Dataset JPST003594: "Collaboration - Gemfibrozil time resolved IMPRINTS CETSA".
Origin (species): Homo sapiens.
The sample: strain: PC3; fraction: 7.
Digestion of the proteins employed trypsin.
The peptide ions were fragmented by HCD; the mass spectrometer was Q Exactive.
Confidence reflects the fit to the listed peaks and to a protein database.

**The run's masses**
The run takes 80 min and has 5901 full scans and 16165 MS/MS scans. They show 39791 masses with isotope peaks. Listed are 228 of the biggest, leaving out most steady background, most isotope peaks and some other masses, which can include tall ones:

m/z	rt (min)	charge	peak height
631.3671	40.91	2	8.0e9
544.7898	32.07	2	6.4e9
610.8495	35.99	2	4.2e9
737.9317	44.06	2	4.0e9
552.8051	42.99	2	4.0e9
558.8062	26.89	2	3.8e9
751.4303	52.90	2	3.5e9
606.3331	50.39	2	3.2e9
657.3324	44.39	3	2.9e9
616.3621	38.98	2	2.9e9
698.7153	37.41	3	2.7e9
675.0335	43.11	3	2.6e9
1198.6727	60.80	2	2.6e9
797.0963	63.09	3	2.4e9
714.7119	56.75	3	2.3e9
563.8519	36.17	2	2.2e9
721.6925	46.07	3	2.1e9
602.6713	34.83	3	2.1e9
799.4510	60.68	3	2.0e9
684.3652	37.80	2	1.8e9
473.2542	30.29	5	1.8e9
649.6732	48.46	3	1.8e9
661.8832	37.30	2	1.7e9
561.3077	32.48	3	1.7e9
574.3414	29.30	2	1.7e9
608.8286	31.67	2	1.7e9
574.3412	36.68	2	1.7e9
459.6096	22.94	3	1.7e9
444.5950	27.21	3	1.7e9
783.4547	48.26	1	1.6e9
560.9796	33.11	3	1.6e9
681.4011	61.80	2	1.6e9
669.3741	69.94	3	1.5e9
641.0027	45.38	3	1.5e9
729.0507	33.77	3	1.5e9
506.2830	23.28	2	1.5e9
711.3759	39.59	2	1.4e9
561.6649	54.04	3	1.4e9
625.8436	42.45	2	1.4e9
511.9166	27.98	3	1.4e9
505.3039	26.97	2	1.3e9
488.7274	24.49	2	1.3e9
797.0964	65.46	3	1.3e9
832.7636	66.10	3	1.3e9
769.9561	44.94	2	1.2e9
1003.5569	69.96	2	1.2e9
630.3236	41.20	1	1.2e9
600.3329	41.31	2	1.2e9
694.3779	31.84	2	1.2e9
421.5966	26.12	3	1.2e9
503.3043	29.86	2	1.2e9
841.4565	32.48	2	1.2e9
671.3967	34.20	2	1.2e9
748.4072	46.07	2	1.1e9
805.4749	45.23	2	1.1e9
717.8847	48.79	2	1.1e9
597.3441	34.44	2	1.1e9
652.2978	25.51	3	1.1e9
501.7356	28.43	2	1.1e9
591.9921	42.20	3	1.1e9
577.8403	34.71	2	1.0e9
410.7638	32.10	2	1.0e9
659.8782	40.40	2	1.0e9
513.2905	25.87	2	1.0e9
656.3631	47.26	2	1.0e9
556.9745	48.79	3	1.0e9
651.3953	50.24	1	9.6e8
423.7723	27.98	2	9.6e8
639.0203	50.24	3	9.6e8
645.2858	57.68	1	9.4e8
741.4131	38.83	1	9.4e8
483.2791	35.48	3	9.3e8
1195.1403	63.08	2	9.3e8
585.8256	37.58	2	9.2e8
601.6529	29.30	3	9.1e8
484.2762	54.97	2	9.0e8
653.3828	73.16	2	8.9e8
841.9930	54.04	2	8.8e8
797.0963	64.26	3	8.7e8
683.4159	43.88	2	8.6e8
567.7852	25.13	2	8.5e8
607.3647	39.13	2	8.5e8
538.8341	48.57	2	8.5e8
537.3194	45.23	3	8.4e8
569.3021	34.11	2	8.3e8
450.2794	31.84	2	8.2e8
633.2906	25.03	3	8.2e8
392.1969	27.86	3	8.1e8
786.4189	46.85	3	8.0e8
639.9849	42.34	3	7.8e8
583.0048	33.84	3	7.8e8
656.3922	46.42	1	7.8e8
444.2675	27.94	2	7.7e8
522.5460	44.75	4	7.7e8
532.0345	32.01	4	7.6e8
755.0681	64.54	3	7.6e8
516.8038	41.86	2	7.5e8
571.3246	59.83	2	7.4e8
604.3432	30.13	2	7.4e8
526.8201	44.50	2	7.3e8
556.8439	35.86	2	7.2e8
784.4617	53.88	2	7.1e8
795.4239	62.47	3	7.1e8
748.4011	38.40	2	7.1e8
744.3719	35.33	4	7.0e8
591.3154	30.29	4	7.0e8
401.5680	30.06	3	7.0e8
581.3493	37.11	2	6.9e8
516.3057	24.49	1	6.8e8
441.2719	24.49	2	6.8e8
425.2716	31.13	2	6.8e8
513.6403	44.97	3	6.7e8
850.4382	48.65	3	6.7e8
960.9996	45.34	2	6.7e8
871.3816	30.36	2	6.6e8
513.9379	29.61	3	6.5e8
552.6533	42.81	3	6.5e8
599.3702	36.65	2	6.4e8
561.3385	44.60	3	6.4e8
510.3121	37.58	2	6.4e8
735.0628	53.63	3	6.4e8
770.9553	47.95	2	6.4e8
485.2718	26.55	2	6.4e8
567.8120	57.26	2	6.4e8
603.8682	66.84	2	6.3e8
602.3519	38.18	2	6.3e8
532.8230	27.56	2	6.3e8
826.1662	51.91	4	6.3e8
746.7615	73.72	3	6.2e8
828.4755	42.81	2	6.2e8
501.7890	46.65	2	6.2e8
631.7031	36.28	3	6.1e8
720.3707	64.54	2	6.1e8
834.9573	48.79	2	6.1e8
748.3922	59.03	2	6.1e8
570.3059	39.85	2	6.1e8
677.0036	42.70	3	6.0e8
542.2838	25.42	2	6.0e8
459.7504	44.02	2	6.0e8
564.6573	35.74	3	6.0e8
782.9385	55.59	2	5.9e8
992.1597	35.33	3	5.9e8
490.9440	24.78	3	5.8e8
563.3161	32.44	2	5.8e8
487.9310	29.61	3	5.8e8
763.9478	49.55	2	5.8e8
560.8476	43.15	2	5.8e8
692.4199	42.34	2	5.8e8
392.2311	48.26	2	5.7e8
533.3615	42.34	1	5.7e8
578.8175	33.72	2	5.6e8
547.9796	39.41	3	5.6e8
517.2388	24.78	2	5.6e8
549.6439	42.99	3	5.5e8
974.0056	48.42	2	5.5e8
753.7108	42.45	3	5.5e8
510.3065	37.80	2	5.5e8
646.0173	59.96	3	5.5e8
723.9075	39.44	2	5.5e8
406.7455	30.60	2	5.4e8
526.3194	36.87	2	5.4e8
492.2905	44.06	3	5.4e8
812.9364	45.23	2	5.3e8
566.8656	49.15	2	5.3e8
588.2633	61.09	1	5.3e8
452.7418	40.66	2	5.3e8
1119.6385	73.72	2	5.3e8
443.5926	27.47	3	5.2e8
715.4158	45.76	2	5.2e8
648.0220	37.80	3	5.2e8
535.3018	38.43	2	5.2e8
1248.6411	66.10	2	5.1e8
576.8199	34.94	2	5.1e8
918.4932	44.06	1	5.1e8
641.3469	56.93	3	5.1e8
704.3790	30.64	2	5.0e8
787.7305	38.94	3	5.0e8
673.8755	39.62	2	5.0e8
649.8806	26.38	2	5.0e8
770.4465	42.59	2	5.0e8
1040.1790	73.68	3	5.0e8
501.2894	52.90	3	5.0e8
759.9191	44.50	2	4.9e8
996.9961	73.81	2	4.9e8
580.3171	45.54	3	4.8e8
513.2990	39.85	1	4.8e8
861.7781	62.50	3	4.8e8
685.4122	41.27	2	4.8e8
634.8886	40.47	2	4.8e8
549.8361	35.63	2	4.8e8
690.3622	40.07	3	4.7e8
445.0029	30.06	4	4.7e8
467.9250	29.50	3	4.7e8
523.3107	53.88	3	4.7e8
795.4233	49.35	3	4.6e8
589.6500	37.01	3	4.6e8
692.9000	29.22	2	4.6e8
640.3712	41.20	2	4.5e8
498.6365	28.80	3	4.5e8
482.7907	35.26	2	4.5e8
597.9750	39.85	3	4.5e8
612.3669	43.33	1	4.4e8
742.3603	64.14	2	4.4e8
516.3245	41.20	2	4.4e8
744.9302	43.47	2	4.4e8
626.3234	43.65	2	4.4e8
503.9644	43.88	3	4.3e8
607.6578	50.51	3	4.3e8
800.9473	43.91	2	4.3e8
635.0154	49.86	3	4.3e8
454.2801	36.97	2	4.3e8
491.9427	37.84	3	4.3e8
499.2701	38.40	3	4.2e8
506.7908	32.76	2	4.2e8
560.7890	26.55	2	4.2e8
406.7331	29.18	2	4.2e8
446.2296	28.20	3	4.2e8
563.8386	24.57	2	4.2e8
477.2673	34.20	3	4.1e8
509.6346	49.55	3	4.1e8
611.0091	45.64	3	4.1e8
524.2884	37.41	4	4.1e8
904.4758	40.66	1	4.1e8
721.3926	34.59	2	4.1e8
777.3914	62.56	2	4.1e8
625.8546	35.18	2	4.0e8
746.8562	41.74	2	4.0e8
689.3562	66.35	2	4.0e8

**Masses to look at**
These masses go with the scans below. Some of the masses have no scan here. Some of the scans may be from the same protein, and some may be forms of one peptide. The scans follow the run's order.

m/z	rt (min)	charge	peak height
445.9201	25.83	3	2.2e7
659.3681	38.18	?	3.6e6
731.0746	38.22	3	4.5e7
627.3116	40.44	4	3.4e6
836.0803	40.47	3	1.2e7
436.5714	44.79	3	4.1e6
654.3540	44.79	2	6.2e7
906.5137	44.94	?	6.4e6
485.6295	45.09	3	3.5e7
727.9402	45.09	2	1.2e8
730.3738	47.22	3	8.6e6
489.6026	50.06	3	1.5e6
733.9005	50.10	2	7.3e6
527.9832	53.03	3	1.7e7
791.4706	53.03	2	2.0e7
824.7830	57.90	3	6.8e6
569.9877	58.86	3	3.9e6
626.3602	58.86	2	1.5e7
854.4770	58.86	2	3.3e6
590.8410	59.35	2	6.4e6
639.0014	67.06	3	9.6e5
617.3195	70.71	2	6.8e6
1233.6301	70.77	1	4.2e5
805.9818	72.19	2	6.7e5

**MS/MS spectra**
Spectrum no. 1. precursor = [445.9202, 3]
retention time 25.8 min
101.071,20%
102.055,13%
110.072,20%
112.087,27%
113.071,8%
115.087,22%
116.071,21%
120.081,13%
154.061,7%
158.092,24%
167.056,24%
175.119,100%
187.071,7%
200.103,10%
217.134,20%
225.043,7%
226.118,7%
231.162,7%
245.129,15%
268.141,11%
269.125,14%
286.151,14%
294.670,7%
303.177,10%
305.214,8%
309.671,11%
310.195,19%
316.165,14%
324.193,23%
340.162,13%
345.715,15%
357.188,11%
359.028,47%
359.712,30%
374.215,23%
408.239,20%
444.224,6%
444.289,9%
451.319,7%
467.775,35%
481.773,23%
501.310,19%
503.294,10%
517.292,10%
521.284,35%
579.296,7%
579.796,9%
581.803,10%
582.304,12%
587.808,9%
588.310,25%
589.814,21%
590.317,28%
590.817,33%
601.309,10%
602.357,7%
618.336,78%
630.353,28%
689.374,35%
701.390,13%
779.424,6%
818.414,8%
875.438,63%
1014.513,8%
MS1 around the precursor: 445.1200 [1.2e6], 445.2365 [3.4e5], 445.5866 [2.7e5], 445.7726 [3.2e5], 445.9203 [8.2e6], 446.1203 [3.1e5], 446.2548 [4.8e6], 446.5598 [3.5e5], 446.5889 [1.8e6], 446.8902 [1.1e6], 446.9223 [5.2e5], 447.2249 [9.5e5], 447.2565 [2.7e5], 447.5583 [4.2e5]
Peaks accounted for: imm(Q) = 101.07 | imm(E) = 102.06 | imm(R-NH3) = 112.09 | imm(F) = 120.08 | y1-NH3 = 158.09 | y1 = 175.12 | internal GE = 187.07 | internal AQ = 200.10 | internal PF-CO = 217.13 | b1 2+ = 231.16 | internal PF = 245.13 | y2-NH3 = 286.15 | y2 = 303.18 | whole tag = 305.21 | y5 2+ = 309.67 | internal APF = 316.17 | b3 2+ = 324.19 | y3-NH3 = 357.19 | b4 2+ = 359.71 | y3 = 374.22 | b5 2+ = 408.24 | internal PFAQ = 444.22 | b6 2+ = 481.77 | b2-NH3 = 501.31 | b7 2+ = 517.29 | y4 = 521.28 | y5-NH3 = 601.31 | y5 = 618.34 | b3-NH3 = 630.35 | y6 = 689.37 | b4-NH3 = 701.39 | y7 = 818.41 | y8 = 875.44
Ranking: {"(tmtpro)-RGEAPFAQR": "99%"}
Source protein: Cytochrome c oxidase assembly factor 3 homolog, mitochondrial (COA3, Q9Y2R0)

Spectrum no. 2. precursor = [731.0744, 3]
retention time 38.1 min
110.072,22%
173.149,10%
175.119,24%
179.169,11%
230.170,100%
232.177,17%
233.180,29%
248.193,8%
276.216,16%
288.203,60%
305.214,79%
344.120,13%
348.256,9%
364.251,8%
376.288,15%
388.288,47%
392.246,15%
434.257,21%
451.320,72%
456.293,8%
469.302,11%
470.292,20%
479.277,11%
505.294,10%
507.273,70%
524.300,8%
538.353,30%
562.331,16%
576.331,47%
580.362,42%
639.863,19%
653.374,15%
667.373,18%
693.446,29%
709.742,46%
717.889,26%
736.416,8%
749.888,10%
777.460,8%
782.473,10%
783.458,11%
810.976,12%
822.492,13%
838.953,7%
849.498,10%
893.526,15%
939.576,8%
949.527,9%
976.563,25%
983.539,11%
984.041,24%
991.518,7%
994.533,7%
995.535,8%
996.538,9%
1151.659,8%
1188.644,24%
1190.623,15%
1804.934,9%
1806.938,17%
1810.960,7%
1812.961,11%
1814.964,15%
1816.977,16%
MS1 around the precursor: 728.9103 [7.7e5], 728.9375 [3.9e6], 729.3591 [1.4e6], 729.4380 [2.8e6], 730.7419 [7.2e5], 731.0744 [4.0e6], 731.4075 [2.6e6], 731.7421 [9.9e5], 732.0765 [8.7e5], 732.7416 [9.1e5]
Peaks accounted for: whole tag = 305.21 | a1 = 364.25 | b1 = 392.25 | y1 = 451.32 | b3 2+ = 470.29 | a2 = 479.28 | b2 = 507.27 | b5 2+ = 576.33 | y2 = 580.36 | y3 = 693.45 | precursor-CH4SO 3+ = 709.74 | b8 2+ = 749.89 | y4 = 822.49 | y5 = 893.53 | b3 = 939.58 | y6-CH4SO = 976.56 | b5 = 1151.66 | y8-CH4SO = 1188.64
Ranking: {"(tmtpro)-SDK(tmtpro)PDM(ox)AEIEK(tmtpro)": "99%"}
Source protein: Thymosin beta-4 (TMSB4X, P62328)

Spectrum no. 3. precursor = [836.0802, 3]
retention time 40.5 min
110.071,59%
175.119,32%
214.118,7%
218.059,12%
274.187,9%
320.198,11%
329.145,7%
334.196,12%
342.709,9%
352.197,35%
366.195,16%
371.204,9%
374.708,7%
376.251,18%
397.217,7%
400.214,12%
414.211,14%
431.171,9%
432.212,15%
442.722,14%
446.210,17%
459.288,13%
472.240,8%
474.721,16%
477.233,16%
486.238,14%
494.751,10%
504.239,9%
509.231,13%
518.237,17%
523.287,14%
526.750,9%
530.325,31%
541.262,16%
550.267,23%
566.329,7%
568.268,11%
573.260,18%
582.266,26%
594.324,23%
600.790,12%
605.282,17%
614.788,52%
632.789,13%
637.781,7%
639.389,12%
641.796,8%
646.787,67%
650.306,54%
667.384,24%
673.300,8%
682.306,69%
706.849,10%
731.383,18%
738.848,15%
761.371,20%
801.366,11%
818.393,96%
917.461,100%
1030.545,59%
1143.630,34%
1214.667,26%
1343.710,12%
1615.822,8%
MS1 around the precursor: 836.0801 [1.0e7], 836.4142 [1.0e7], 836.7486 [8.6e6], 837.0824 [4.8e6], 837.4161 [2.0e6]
Peaks accounted for: imm(H) = 110.07 | y1 = 175.12 | internal NV = 214.12 | internal C(cam)G = 218.06 | y2 = 274.19 | internal QEA = 329.15 | b4 2+ = 366.20 | y3-NH3 = 371.20 | b1 = 376.25 | internal VGC(cam)N = 431.17 | b5 2+ = 446.21 | b2-CH4SO = 459.29 | b6 2+ = 474.72 | b7-H2O 2+ = 509.23 | b7 2+ = 518.24 | b2 = 523.29 | b3-CH4SO = 530.33 | a3 = 566.33 | b8-H2O 2+ = 573.26 | b8 2+ = 582.27 | b3 = 594.32 | y5 = 605.28 | b9-H2O 2+ = 637.78 | b9 2+ = 646.79 | b4-CH4SO = 667.38 | b10-H2O 2+ = 673.30 | b10 2+ = 682.31 | b4 = 731.38 | b11 2+ = 738.85 | y7 = 761.37 | y8-NH3 = 801.37 | y8 = 818.39 | y9 = 917.46 | y10 = 1030.55 | y11 = 1143.63 | y12 = 1214.67 | y13 = 1343.71 | y16 = 1615.82
Ranking: {"(tmtpro)-AM(ox)AHC(cam)GSQEALIVGGVGC(cam)NVR": "99%"}
Source protein: tRNA N6-adenosine threonylcarbamoyltransferase (OSGEP, Q9NPF4)

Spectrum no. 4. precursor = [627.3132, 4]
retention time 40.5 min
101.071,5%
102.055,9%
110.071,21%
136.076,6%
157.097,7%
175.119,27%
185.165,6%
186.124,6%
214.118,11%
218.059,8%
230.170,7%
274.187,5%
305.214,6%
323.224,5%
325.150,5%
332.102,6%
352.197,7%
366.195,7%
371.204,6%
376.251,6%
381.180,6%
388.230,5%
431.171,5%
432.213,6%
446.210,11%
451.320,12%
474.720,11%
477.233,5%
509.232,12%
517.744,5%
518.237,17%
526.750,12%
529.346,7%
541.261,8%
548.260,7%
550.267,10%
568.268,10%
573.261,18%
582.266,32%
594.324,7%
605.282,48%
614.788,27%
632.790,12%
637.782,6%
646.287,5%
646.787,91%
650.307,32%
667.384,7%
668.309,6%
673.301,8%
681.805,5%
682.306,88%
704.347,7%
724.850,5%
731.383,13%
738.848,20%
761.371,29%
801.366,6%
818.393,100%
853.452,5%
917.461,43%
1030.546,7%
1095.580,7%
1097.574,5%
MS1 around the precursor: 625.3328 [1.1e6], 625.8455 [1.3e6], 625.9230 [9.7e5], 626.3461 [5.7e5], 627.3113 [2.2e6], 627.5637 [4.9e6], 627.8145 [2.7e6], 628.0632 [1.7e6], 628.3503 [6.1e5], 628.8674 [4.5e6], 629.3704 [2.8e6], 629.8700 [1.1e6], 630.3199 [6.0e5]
The same neutral mass as scan 3, in a different charge state and at about the same time. The peaks in common include scan 3's b11 2+, y1, y2, y5, y7, y8, y9 and y10.
Peaks accounted for: imm(Q) = 101.07 | imm(E) = 102.06 | imm(H) = 110.07 | internal VG = 157.10 | y1 = 175.12 | internal NV-CO = 186.12 | internal NV = 214.12 | internal C(cam)G = 218.06 | y2 = 274.19 | whole tag = 305.21 | internal GC(cam)N = 332.10 | b4 2+ = 366.20 | y3-NH3 = 371.20 | b1 = 376.25 | y3 = 388.23 | internal VGC(cam)N = 431.17 | b5 2+ = 446.21 | b6 2+ = 474.72 | b7-H2O 2+ = 509.23 | b7 2+ = 518.24 | y4 = 548.26 | b8-H2O 2+ = 573.26 | b8 2+ = 582.27 | b3 = 594.32 | y5 = 605.28 | b9-H2O 2+ = 637.78 | b9 2+ = 646.79 | b4-CH4SO = 667.38 | b10-H2O 2+ = 673.30 | b10 2+ = 682.31 | y6 = 704.35 | b4 = 731.38 | b11 2+ = 738.85 | y7 = 761.37 | y8-NH3 = 801.37 | y8 = 818.39 | y9 = 917.46 | y10 = 1030.55
Ranking: {"(tmtpro)-AM(ox)AHC(cam)GSQEALIVGGVGC(cam)NVR": "99%"}
Source protein: tRNA N6-adenosine threonylcarbamoyltransferase (OSGEP, Q9NPF4)

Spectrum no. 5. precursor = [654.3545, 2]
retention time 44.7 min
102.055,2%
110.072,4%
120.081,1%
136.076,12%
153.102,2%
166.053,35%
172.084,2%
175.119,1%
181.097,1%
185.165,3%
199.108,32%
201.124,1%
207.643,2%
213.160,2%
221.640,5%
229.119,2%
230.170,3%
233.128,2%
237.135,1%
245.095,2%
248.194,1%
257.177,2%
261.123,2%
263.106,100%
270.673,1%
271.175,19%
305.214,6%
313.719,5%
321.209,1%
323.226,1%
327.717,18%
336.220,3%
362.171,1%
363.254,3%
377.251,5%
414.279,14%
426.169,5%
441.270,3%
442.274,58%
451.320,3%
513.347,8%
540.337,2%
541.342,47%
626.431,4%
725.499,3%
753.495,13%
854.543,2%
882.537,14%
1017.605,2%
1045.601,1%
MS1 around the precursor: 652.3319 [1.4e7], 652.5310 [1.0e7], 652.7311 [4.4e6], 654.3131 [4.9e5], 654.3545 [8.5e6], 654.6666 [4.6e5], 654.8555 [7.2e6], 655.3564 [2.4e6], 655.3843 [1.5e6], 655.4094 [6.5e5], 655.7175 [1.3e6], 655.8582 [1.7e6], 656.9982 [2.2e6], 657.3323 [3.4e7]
Peaks accounted for: imm(E) = 102.06 | imm(H) = 110.07 | imm(Y) = 136.08 | y1 = 166.05 | internal VL-CO = 185.17 | y2-CH4SO = 199.11 | internal VE-CO = 201.12 | internal VL = 213.16 | internal VE = 229.12 | internal YP-CO = 233.13 | y2-H2O = 245.10 | internal YP = 261.12 | y2 = 263.11 | whole tag = 305.21 | y3-CH4SO = 362.17 | b4 2+ = 377.25 | a1 = 414.28 | y3 = 426.17 | internal VLVE = 441.27 | b1 = 442.27 | a2 = 513.35 | b2 = 541.34 | a3 = 626.43 | a4 = 725.50 | b4 = 753.50 | a5 = 854.54 | b5 = 882.54 | a6 = 1017.61 | b6 = 1045.60
Ranking: {"(tmtpro)-HVLVEYPM(ox)": "99%"}
Source protein: Biliverdin reductase A (BLVRA, P53004)

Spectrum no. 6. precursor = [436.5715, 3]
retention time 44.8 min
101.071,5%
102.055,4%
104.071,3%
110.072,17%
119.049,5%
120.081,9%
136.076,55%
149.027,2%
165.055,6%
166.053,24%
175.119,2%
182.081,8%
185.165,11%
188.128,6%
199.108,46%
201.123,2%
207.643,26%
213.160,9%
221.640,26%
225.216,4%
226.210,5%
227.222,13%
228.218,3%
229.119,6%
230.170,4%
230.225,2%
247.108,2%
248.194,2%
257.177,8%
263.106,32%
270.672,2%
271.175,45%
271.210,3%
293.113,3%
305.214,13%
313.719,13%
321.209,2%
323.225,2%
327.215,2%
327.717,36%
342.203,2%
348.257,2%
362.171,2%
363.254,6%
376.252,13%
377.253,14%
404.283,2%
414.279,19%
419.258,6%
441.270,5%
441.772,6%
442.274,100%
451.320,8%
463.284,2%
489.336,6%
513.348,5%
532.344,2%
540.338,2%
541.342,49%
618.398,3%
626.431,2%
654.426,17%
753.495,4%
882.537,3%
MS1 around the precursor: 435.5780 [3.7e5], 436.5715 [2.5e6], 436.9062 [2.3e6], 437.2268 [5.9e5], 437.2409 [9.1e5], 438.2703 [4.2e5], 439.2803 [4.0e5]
The same neutral mass as scan 5, at another charge and at about the same time. Recurring here: scan 5's b1, b2, b4, b4 2+, b5, y1 and y2.
Peaks accounted for: imm(E) = 102.06 | imm(H) = 110.07 | imm(Y) = 136.08 | y1 = 166.05 | internal VL-CO = 185.17 | y2-CH4SO = 199.11 | internal VE-CO = 201.12 | internal VL = 213.16 | b1 2+ = 221.64 | internal VE = 229.12 | y2 = 263.11 | b2 2+ = 271.18 | internal EY = 293.11 | whole tag = 305.21 | b3 2+ = 327.72 | internal LVE = 342.20 | y3-CH4SO = 362.17 | b4 2+ = 377.25 | a1 = 414.28 | internal VLVE = 441.27 | b5 2+ = 441.77 | b1 = 442.27 | a2 = 513.35 | b2 = 541.34 | a3 = 626.43 | b3 = 654.43 | b4 = 753.50 | b5 = 882.54
Ranking: {"(tmtpro)-HVLVEYPM(ox)": "99%"}
Source protein: Biliverdin reductase A (BLVRA, P53004)

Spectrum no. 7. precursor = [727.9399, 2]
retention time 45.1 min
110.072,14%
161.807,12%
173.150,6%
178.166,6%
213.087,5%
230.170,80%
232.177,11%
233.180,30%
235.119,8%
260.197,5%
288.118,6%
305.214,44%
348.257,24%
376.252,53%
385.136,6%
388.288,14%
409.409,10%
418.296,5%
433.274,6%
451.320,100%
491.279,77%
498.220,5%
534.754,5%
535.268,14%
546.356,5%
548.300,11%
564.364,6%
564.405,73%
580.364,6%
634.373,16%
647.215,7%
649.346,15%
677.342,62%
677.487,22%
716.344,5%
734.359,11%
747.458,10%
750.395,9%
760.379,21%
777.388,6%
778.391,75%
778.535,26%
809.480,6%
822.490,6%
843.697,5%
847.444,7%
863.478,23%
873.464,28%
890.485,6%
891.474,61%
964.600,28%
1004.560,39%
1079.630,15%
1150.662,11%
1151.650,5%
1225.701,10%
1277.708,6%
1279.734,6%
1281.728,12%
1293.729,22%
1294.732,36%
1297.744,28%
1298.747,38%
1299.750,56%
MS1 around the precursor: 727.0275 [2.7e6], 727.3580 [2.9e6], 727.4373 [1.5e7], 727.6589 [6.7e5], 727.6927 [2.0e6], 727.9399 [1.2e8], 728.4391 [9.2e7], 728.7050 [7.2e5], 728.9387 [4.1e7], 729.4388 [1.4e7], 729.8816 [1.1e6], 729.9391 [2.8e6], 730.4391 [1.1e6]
Peaks accounted for: internal GET = 288.12 | whole tag = 305.21 | a1 = 348.26 | b1 = 376.25 | y1 = 451.32 | b2 = 491.28 | b3 = 548.30 | y2 = 564.41 | a4 = 649.35 | b4 = 677.34 | y3 = 677.49 | a5 = 750.40 | b5-H2O = 760.38 | b5 = 778.39 | y4 = 778.54 | a6 = 863.48 | b6-H2O = 873.46 | b6 = 891.47 | y6 = 964.60 | b7 = 1004.56 | y7 = 1079.63
Ranking: {"(tmtpro)-ADGETILK(tmtpro)": "99%"}
Source protein: Spermine synthase (SMS, P52788)

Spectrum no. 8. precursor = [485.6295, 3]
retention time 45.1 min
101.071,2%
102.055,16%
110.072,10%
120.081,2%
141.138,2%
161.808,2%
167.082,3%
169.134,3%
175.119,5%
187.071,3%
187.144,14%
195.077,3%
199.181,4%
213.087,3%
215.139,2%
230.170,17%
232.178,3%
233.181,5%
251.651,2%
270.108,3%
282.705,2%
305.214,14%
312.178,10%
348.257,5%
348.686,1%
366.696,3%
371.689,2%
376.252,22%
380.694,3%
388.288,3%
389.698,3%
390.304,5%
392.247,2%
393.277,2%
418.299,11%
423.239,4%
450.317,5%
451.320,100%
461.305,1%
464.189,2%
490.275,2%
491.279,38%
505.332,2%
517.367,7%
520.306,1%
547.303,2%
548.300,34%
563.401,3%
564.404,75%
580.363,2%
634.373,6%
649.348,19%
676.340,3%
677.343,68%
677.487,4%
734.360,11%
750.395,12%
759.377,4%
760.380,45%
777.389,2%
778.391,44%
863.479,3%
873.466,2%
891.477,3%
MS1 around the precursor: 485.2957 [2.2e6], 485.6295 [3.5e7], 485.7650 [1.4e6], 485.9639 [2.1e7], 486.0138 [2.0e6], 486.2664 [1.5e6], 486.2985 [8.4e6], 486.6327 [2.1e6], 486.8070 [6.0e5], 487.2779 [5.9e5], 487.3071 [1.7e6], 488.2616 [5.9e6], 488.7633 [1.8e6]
Same neutral mass as scan 7, at another charge and at about the same time. The peaks in common include scan 7's b2, b3, b4, b5, b6, y1, y2 and y3.
Peaks accounted for: imm(E) = 102.06 | internal GE = 187.07 | internal TI-CO = 187.14 | internal TI = 215.14 | y2 2+ = 282.71 | whole tag = 305.21 | a1 = 348.26 | b1 = 376.25 | y1 = 451.32 | b2 = 491.28 | a3 = 520.31 | b3 = 548.30 | y2 = 564.40 | a4 = 649.35 | b4 = 677.34 | y3 = 677.49 | a5 = 750.40 | b5-H2O = 760.38 | b5 = 778.39 | a6 = 863.48 | b6-H2O = 873.47 | b6 = 891.48
Ranking: {"(tmtpro)-ADGETILK(tmtpro)": "99%"}
Source protein: Spermine synthase (SMS, P52788)

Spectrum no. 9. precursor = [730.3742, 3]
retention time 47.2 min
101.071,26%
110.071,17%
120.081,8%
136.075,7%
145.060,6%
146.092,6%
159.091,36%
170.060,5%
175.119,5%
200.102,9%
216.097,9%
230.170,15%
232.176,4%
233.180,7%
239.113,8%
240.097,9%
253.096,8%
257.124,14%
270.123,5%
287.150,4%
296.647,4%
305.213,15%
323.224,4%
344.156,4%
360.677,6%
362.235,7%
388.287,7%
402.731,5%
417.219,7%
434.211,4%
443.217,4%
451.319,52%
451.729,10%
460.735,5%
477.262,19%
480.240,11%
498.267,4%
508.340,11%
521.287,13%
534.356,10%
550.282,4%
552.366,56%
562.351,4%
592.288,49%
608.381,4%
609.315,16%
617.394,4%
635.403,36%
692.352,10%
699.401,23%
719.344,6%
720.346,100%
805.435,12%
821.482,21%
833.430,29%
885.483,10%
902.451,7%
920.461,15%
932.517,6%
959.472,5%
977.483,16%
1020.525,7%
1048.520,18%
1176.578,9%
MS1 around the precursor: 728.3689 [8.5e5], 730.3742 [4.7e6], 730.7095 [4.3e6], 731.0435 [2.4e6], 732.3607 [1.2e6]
Peaks accounted for: imm(Q) = 101.07 | internal SG = 145.06 | imm(W) = 159.09 | internal AQ = 200.10 | internal SGA = 216.10 | internal QQ = 257.12 | whole tag = 305.21 | internal SGAQ = 344.16 | b1 = 362.24 | y1 = 451.32 | b2 = 477.26 | y5-H2O 2+ = 498.27 | y2-H2O = 534.36 | y2 = 552.37 | b3 = 592.29 | y3-CH4SO = 635.40 | a4 = 692.35 | y3 = 699.40 | b4 = 720.35 | a5 = 805.44 | y4-CH4SO = 821.48 | b5 = 833.43 | y4 = 885.48 | b6-H2O = 902.45 | b6 = 920.46 | b7-H2O = 959.47 | b7 = 977.48 | a8 = 1020.53 | b8 = 1048.52 | b9 = 1176.58
Ranking: {"(tmtpro)-GDDQLSGAQQWM(ox)TK(tmtpro)": "99%"}
Source protein: Proline-rich protein PRCC (PRCC, Q92733)

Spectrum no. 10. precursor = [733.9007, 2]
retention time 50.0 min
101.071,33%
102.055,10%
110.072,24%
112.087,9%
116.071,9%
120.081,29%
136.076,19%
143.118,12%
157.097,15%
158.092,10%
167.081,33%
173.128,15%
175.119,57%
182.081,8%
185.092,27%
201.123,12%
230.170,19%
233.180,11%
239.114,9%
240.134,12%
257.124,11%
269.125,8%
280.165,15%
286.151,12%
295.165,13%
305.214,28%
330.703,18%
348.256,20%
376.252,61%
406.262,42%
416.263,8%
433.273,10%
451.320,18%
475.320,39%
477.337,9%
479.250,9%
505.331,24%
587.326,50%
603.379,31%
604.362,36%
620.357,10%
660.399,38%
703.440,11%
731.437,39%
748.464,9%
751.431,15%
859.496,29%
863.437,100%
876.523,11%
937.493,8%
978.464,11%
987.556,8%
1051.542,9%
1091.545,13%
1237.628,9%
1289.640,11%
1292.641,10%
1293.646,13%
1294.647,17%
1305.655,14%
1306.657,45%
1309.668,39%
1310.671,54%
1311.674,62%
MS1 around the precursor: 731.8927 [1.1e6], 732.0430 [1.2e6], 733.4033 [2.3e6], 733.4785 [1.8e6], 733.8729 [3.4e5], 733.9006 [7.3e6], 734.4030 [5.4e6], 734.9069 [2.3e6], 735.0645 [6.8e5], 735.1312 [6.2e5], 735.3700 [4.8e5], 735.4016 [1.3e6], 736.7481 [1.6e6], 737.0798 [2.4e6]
Peaks accounted for: imm(Q) = 101.07 | imm(E) = 102.06 | imm(R-NH3) = 112.09 | imm(F) = 120.08 | y1-NH3 = 158.09 | y1 = 175.12 | y2-NH3 = 286.15 | whole tag = 305.21 | a1 = 348.26 | b1 = 376.25 | y3 = 416.26 | y5 = 587.33 | b3 = 604.36 | b4 = 751.43 | y7 = 863.44 | b6 = 937.49 | y8 = 978.46 | b7 = 1051.54 | y9 = 1091.55
Ranking: {"(tmtpro)-ALDFEGNLQR": "99%"}
Source protein: Glutamine-dependent NAD(+) synthetase (NADSYN1, Q6IA69)

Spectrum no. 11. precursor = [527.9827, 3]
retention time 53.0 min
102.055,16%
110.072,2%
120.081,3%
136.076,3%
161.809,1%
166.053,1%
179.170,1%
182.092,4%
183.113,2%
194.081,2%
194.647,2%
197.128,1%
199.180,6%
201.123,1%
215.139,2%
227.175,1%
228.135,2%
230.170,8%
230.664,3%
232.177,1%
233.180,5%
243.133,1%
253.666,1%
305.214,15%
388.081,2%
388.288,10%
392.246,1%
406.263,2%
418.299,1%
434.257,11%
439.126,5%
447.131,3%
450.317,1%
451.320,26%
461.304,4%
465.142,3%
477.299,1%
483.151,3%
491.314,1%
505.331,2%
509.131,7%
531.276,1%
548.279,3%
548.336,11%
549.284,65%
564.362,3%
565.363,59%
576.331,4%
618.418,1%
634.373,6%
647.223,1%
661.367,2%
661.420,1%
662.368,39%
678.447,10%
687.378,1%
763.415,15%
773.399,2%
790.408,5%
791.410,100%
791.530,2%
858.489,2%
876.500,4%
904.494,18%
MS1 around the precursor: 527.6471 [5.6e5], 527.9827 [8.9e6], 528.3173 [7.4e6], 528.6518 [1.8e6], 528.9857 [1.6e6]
Peaks accounted for: imm(E) = 102.06 | internal LI-CO = 199.18 | internal LE-CO = 215.14 | internal LI = 227.18 | internal IN = 228.14 | internal LE = 243.13 | whole tag = 305.21 | a1 = 406.26 | b1 = 434.26 | y1 = 451.32 | b2-H2O = 531.28 | y2-NH3 = 548.34 | b2 = 549.28 | y2 = 565.36 | a3 = 634.37 | y3-NH3 = 661.42 | b3 = 662.37 | y3 = 678.45 | a4 = 763.42 | b4-H2O = 773.40 | b4 = 791.41 | y4 = 791.53 | a5 = 876.50 | b5 = 904.49
Ranking: {"(tmtpro)-EDLELINK(tmtpro)": "99%"}
Source protein: Mevalonate kinase (MVK, Q03426)

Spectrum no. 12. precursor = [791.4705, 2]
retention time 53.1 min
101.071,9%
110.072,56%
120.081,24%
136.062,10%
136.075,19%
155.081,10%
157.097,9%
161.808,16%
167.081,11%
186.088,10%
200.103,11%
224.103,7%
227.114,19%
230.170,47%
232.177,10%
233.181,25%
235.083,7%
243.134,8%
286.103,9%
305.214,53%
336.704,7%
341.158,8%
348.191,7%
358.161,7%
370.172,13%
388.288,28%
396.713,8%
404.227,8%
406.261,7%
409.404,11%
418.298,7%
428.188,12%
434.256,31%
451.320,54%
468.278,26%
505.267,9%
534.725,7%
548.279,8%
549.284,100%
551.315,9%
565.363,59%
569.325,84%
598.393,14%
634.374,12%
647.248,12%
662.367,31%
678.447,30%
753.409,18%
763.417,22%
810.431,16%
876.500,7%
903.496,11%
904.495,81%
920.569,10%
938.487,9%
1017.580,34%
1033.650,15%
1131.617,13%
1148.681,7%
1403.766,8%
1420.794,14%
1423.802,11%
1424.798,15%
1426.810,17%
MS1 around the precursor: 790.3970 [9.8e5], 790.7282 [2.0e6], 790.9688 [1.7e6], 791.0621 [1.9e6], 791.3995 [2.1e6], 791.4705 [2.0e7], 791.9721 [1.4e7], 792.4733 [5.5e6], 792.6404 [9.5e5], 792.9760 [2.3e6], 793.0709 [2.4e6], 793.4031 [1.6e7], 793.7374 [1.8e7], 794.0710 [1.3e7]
The same neutral mass as scan 11, in a different charge state and at about the same time. Recurring here: that scan's b1, b2, b3, b5, y1, y2 and y3.
Peaks accounted for: whole tag = 305.21 | internal DLE = 358.16 | a1 = 406.26 | b1 = 434.26 | y1 = 451.32 | b2 = 549.28 | y2 = 565.36 | a3 = 634.37 | b3 = 662.37 | y3 = 678.45 | a5 = 876.50 | b5 = 904.50 | y5 = 920.57 | b6 = 1017.58 | y6 = 1033.65 | b7 = 1131.62 | y7 = 1148.68
Ranking: {"(tmtpro)-EDLELINK(tmtpro)": "95%"}
Source protein: Mevalonate kinase (MVK, Q03426)

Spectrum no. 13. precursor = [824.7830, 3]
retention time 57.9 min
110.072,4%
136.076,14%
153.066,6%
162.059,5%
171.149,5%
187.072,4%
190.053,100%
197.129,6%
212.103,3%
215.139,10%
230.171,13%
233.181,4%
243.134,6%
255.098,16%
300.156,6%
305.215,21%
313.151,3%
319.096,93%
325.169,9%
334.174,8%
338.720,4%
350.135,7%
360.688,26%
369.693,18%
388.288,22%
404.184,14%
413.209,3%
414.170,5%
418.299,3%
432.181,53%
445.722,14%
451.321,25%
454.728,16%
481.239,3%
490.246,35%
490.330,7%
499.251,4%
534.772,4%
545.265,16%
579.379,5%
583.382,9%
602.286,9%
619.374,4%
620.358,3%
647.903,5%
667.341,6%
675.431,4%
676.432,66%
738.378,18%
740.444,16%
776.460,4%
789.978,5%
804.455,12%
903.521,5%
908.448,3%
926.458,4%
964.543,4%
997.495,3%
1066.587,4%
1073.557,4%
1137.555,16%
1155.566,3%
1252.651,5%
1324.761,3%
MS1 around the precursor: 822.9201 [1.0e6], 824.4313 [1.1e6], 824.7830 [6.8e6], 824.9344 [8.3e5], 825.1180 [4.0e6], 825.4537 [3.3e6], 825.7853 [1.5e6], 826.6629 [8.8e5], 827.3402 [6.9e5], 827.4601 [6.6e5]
Peaks accounted for: imm(Y) = 136.08 | a1 = 162.06 | internal GE = 187.07 | b1 = 190.05 | internal EL-CO = 215.14 | internal EL = 243.13 | b2-CH4SO = 255.10 | internal LGE = 300.16 | whole tag = 305.22 | b2 = 319.10 | y3 2+ = 338.72 | internal GEY = 350.14 | a3 = 404.18 | b3-H2O = 414.17 | b3 = 432.18 | y1 = 451.32 | internal GK(tmtpro) = 490.33 | b4 = 545.27 | y2 = 579.38 | y5 2+ = 583.38 | b5 = 602.29 | internal EGK(tmtpro) = 619.37 | y6 2+ = 647.90 | y3 = 676.43 | y8 2+ = 740.44 | y9 2+ = 789.98 | y12 2+ = 964.54
Ranking: {"(ac)-M(ox)ELLGEYVGQEGK(tmtpro)PQK(tmtpro)": "99%"}
Source protein: EKC/KEOPS complex subunit GON7 (GON7, Q9BXV9)

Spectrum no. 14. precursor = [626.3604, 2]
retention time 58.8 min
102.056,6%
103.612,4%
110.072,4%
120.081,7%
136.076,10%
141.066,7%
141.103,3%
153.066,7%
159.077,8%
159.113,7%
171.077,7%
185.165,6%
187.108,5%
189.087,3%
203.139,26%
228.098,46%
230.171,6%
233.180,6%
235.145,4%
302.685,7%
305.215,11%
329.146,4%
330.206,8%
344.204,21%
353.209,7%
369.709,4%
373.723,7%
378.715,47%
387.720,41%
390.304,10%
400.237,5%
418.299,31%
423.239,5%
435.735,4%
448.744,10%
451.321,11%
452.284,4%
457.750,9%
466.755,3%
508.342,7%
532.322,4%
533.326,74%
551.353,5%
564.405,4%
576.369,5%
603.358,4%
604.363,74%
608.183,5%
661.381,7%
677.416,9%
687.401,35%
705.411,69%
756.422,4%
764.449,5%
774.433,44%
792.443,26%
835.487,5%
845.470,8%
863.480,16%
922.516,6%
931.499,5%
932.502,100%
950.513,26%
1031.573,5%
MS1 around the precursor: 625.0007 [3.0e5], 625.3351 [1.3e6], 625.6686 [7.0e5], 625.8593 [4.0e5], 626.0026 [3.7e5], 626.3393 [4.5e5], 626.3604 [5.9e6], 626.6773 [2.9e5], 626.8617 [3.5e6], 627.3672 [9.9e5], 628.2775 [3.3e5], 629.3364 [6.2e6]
Peaks accounted for: internal SA-H2O = 141.07 | internal SA = 159.08 | internal SV-CO = 159.11 | internal TS-H2O = 171.08 | internal SV = 187.11 | internal TS = 189.09 | y2 = 203.14 | whole tag = 305.22 | a1 = 390.30 | b1 = 418.30 | b2 = 533.33 | a3 = 576.37 | b3 = 604.36 | a4 = 677.42 | b4-H2O = 687.40 | b4 = 705.41 | a5 = 764.45 | b5-H2O = 774.43 | b5 = 792.44 | a6 = 835.49 | b6-H2O = 845.47 | b6 = 863.48 | a7 = 922.52 | b7-H2O = 932.50 | b7 = 950.51 | b8-H2O = 1031.57
Ranking: {"(tmtpro)-IDATSASVLA": "99%"}
Source protein: Protein disulfide-isomerase A4 (PDIA4, P13667)

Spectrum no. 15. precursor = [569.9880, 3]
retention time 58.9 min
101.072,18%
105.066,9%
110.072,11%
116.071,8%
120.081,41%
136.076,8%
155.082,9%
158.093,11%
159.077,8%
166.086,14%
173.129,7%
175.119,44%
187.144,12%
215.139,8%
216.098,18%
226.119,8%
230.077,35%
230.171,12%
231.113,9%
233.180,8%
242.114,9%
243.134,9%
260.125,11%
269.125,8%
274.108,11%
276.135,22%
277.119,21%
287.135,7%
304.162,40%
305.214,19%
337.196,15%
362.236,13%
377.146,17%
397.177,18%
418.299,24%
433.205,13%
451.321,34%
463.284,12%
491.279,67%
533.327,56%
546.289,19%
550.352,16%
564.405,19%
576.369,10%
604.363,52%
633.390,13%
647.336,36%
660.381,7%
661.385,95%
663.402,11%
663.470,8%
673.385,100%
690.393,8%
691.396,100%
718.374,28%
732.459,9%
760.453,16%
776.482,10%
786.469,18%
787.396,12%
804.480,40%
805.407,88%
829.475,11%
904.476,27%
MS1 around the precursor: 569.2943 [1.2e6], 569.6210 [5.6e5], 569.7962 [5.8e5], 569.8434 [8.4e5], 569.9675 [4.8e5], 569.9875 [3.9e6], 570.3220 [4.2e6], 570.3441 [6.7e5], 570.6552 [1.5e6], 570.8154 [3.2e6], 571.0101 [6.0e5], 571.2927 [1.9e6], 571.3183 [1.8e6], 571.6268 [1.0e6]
Peaks accounted for: y1-NH3 = 158.09 | internal SA = 159.08 | y1 = 175.12 | internal TL-CO = 187.14 | internal TL = 215.14 | internal SAT-H2O = 242.11 | internal EL = 243.13 | internal SAT = 260.13 | y2-NH3 = 287.14 | y2 = 304.16 | whole tag = 305.21 | b1 = 362.24 | y3 = 433.21 | a2 = 463.28 | b2 = 491.28 | y4 = 546.29 | a3 = 576.37 | b3 = 604.36 | y5 = 647.34 | a4 = 663.40 | b4-H2O = 673.39 | b4 = 691.40 | y6 = 718.37 | a5 = 776.48 | b5-H2O = 786.47 | y7-H2O = 787.40 | b5 = 804.48 | y7 = 805.41 | y8 = 904.48
Ranking: {"(tmtpro)-GELSLVSATLEER": "99%"}
Source protein: Biliverdin reductase A (BLVRA, P53004)

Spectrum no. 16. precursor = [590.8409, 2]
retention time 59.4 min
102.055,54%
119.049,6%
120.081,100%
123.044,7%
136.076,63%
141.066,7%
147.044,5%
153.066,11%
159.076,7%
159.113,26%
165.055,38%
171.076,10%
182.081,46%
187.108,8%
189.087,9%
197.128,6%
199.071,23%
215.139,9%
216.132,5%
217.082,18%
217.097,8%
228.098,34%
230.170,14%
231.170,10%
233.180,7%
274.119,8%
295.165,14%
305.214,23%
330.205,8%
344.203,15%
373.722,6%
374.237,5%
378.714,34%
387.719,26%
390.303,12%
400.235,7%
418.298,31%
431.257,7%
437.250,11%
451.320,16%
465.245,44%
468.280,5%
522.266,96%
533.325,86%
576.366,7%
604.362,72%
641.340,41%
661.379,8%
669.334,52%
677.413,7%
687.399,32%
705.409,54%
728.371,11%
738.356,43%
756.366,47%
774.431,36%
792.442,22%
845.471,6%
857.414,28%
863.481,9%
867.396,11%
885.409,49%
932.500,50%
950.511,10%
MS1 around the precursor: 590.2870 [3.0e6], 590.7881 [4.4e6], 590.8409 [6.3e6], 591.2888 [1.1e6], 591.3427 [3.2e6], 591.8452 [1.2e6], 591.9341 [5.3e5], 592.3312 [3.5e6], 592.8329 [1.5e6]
Relative to scan 14, this peptide measures about 71.04 Da lighter. Recurring here: that scan's b1, b2, b3, b4, b5, b6 and b7.
Peaks accounted for: y2 = 231.17 | whole tag = 305.21 | a1 = 390.30 | b1 = 418.30 | b2 = 533.33 | a3 = 576.37 | b3 = 604.36 | a4 = 677.41 | b4-H2O = 687.40 | b4 = 705.41 | b5-H2O = 774.43 | b5 = 792.44 | b6-H2O = 845.47 | b6 = 863.48 | b7-H2O = 932.50 | b7 = 950.51
Ranking: {"(tmtpro)-IDATSASVL": "99%"}
Source protein: Protein disulfide-isomerase A4 (PDIA4, P13667)

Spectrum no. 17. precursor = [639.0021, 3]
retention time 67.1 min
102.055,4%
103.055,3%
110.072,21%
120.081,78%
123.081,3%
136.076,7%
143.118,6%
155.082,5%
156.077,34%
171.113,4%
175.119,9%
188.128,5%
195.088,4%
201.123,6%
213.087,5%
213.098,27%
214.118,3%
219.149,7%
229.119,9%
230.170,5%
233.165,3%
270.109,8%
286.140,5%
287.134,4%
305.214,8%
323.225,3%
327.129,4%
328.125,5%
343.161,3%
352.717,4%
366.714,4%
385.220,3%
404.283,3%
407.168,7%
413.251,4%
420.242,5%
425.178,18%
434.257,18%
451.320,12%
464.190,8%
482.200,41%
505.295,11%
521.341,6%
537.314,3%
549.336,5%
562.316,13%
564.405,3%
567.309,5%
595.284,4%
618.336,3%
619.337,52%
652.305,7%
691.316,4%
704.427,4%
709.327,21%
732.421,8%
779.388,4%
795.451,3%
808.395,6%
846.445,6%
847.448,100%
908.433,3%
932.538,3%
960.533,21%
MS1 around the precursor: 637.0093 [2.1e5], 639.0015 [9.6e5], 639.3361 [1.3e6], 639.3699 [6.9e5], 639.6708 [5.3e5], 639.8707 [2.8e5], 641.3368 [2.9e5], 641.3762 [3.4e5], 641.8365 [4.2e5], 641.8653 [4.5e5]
Peaks accounted for: imm(E) = 102.06 | imm(H) = 110.07 | imm(F) = 120.08 | internal GI-CO = 143.12 | internal GP = 155.08 | y1 = 156.08 | internal GI = 171.11 | y2-H2O = 195.09 | internal ID-CO = 201.12 | internal PD = 213.09 | y2 = 213.10 | internal VGG = 214.12 | internal ID = 229.12 | internal GPD = 270.11 | internal GID = 286.14 | whole tag = 305.21 | internal GPDG = 327.13 | y3 = 328.13 | internal GGID = 343.16 | y4-H2O = 407.17 | y4 = 425.18 | b1 = 434.26 | y5-H2O = 464.19 | y5 = 482.20 | b2 = 505.30 | b3 = 562.32 | y6 = 595.28 | b4 = 619.34 | y7 = 652.31 | y8-H2O = 691.32 | a5 = 704.43 | y8 = 709.33 | b5 = 732.42 | y9 = 808.40 | b6 = 847.45 | a7 = 932.54 | b7 = 960.53
Ranking: {"(tmtpro)-EAGGIDLFVGGIGPDGH": "99%"}
Source protein: Glucosamine-6-phosphate deaminase 2 (GNPDA2, Q8TDQ7)

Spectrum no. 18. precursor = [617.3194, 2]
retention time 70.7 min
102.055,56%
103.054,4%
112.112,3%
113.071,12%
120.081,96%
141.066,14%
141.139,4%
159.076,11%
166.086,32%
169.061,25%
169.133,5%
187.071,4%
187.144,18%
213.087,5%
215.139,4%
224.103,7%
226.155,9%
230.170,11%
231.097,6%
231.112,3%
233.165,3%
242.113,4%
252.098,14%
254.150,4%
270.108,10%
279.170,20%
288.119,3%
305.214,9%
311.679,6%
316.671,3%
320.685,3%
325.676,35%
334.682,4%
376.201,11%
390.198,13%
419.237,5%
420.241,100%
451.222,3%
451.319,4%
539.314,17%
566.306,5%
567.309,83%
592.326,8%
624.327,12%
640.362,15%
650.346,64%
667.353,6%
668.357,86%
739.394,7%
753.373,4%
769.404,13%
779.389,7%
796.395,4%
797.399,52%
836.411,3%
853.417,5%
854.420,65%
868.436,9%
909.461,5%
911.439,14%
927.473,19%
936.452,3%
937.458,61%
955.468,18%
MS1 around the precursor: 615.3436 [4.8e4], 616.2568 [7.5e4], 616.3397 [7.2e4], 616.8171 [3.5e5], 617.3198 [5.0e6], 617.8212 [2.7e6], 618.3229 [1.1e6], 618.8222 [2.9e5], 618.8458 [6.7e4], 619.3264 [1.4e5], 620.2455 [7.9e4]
Peaks accounted for: imm(E) = 102.06 | imm(F) = 120.08 | internal GT-H2O = 141.07 | internal GT = 159.08 | y1 = 166.09 | internal EG-H2O = 169.06 | internal EG = 187.07 | internal TL-CO = 187.14 | internal TE-H2O = 213.09 | internal TL = 215.14 | internal TE = 231.10 | internal TEG-H2O = 270.11 | y2 = 279.17 | internal TEG = 288.12 | whole tag = 305.21 | b1 = 420.24 | a2 = 539.31 | b2 = 567.31 | a3 = 640.36 | b3-H2O = 650.35 | b3 = 668.36 | a4 = 769.40 | b4-H2O = 779.39 | b4 = 797.40 | b5-H2O = 836.41 | b5 = 854.42 | a6 = 927.47 | b6-H2O = 937.46 | b6 = 955.47
Ranking: {"(tmtpro)-DFTEGTLF": "99%"}
Source protein: Cullin-5 (CUL5, Q93034)

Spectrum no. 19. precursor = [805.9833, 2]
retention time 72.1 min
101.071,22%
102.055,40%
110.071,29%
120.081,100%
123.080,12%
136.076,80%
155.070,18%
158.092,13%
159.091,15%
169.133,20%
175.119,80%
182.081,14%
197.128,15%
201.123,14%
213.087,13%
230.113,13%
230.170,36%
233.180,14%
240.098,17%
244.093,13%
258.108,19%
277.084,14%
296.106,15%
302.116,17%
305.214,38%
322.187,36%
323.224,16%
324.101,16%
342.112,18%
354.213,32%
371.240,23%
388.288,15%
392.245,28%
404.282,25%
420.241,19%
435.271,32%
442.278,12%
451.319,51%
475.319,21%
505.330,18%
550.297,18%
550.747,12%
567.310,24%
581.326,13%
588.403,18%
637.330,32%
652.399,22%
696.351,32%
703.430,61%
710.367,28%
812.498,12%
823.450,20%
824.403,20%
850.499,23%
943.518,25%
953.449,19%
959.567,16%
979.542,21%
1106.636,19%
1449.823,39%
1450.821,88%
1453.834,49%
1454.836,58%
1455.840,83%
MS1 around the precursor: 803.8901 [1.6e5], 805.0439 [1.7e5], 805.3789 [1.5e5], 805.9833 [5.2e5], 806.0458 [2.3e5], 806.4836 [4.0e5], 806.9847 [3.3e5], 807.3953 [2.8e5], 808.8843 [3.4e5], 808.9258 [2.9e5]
Peaks accounted for: imm(F) = 120.08 | y1-NH3 = 158.09 | y1 = 175.12 | whole tag = 305.21 | y3-NH3 = 354.21 | y3 = 371.24 | b1 = 392.25 | y4 = 442.28 | b2 = 505.33 | b3 = 652.40 | y8 = 812.50 | b6 = 943.52 | y9 = 959.57 | y10 = 1106.64
Ranking: {"(tmtpro)-SLFFGSILAPVR": "99%"}
Source protein: Cell cycle checkpoint control protein RAD9A (RAD9A, Q99638)

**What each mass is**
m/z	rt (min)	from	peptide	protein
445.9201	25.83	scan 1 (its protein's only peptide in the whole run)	(tmtpro)-RGEAPFAQR	COA3 (rests on one peptide)
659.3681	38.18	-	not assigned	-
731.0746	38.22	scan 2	(tmtpro)-SDK(tmtpro)PDM(ox)AEIEK(tmtpro)	TMSB4X
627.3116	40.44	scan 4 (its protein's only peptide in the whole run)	(tmtpro)-AM(ox)AHC(cam)GSQEALIVGGVGC(cam)NVR	OSGEP (rests on one peptide)
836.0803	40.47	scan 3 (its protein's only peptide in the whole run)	(tmtpro)-AM(ox)AHC(cam)GSQEALIVGGVGC(cam)NVR	OSGEP (rests on one peptide)
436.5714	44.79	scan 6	(tmtpro)-HVLVEYPM(ox)	BLVRA
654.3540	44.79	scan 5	(tmtpro)-HVLVEYPM(ox)	BLVRA
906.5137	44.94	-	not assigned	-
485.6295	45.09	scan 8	(tmtpro)-ADGETILK(tmtpro)	SMS
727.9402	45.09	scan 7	(tmtpro)-ADGETILK(tmtpro)	SMS
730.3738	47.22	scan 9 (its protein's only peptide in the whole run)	(tmtpro)-GDDQLSGAQQWM(ox)TK(tmtpro)	PRCC (rests on one peptide)
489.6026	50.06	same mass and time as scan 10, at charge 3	(tmtpro)-ALDFEGNLQR	NADSYN1
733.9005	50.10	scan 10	(tmtpro)-ALDFEGNLQR	NADSYN1
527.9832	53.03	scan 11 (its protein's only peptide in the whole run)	(tmtpro)-EDLELINK(tmtpro)	MVK (rests on one peptide)
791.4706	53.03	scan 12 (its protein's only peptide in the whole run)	(tmtpro)-EDLELINK(tmtpro)	MVK (rests on one peptide)
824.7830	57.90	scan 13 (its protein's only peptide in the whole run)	(ac)-M(ox)ELLGEYVGQEGK(tmtpro)PQK(tmtpro)	GON7 (rests on one peptide)
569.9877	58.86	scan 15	(tmtpro)-GELSLVSATLEER	BLVRA
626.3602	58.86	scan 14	(tmtpro)-IDATSASVLA	PDIA4
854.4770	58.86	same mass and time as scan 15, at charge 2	(tmtpro)-GELSLVSATLEER	BLVRA
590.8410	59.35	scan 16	(tmtpro)-IDATSASVL	PDIA4
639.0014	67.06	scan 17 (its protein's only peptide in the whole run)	(tmtpro)-EAGGIDLFVGGIGPDGH	GNPDA2 (rests on one peptide)
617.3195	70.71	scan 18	(tmtpro)-DFTEGTLF	CUL5
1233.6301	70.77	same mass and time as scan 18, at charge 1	(tmtpro)-DFTEGTLF	CUL5
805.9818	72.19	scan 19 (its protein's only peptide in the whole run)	(tmtpro)-SLFFGSILAPVR	RAD9A (rests on one peptide)

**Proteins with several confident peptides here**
- Scans 5, 6 and 15: 2 peptides of Biliverdin reductase A (BLVRA, P53004). These scans cover residues 93-100 and 181-193 of its 296 residues.
- Scans 14 and 16: 2 peptides of Protein disulfide-isomerase A4 (PDIA4, P13667). These scans cover residues 120-129 of its 645 residues.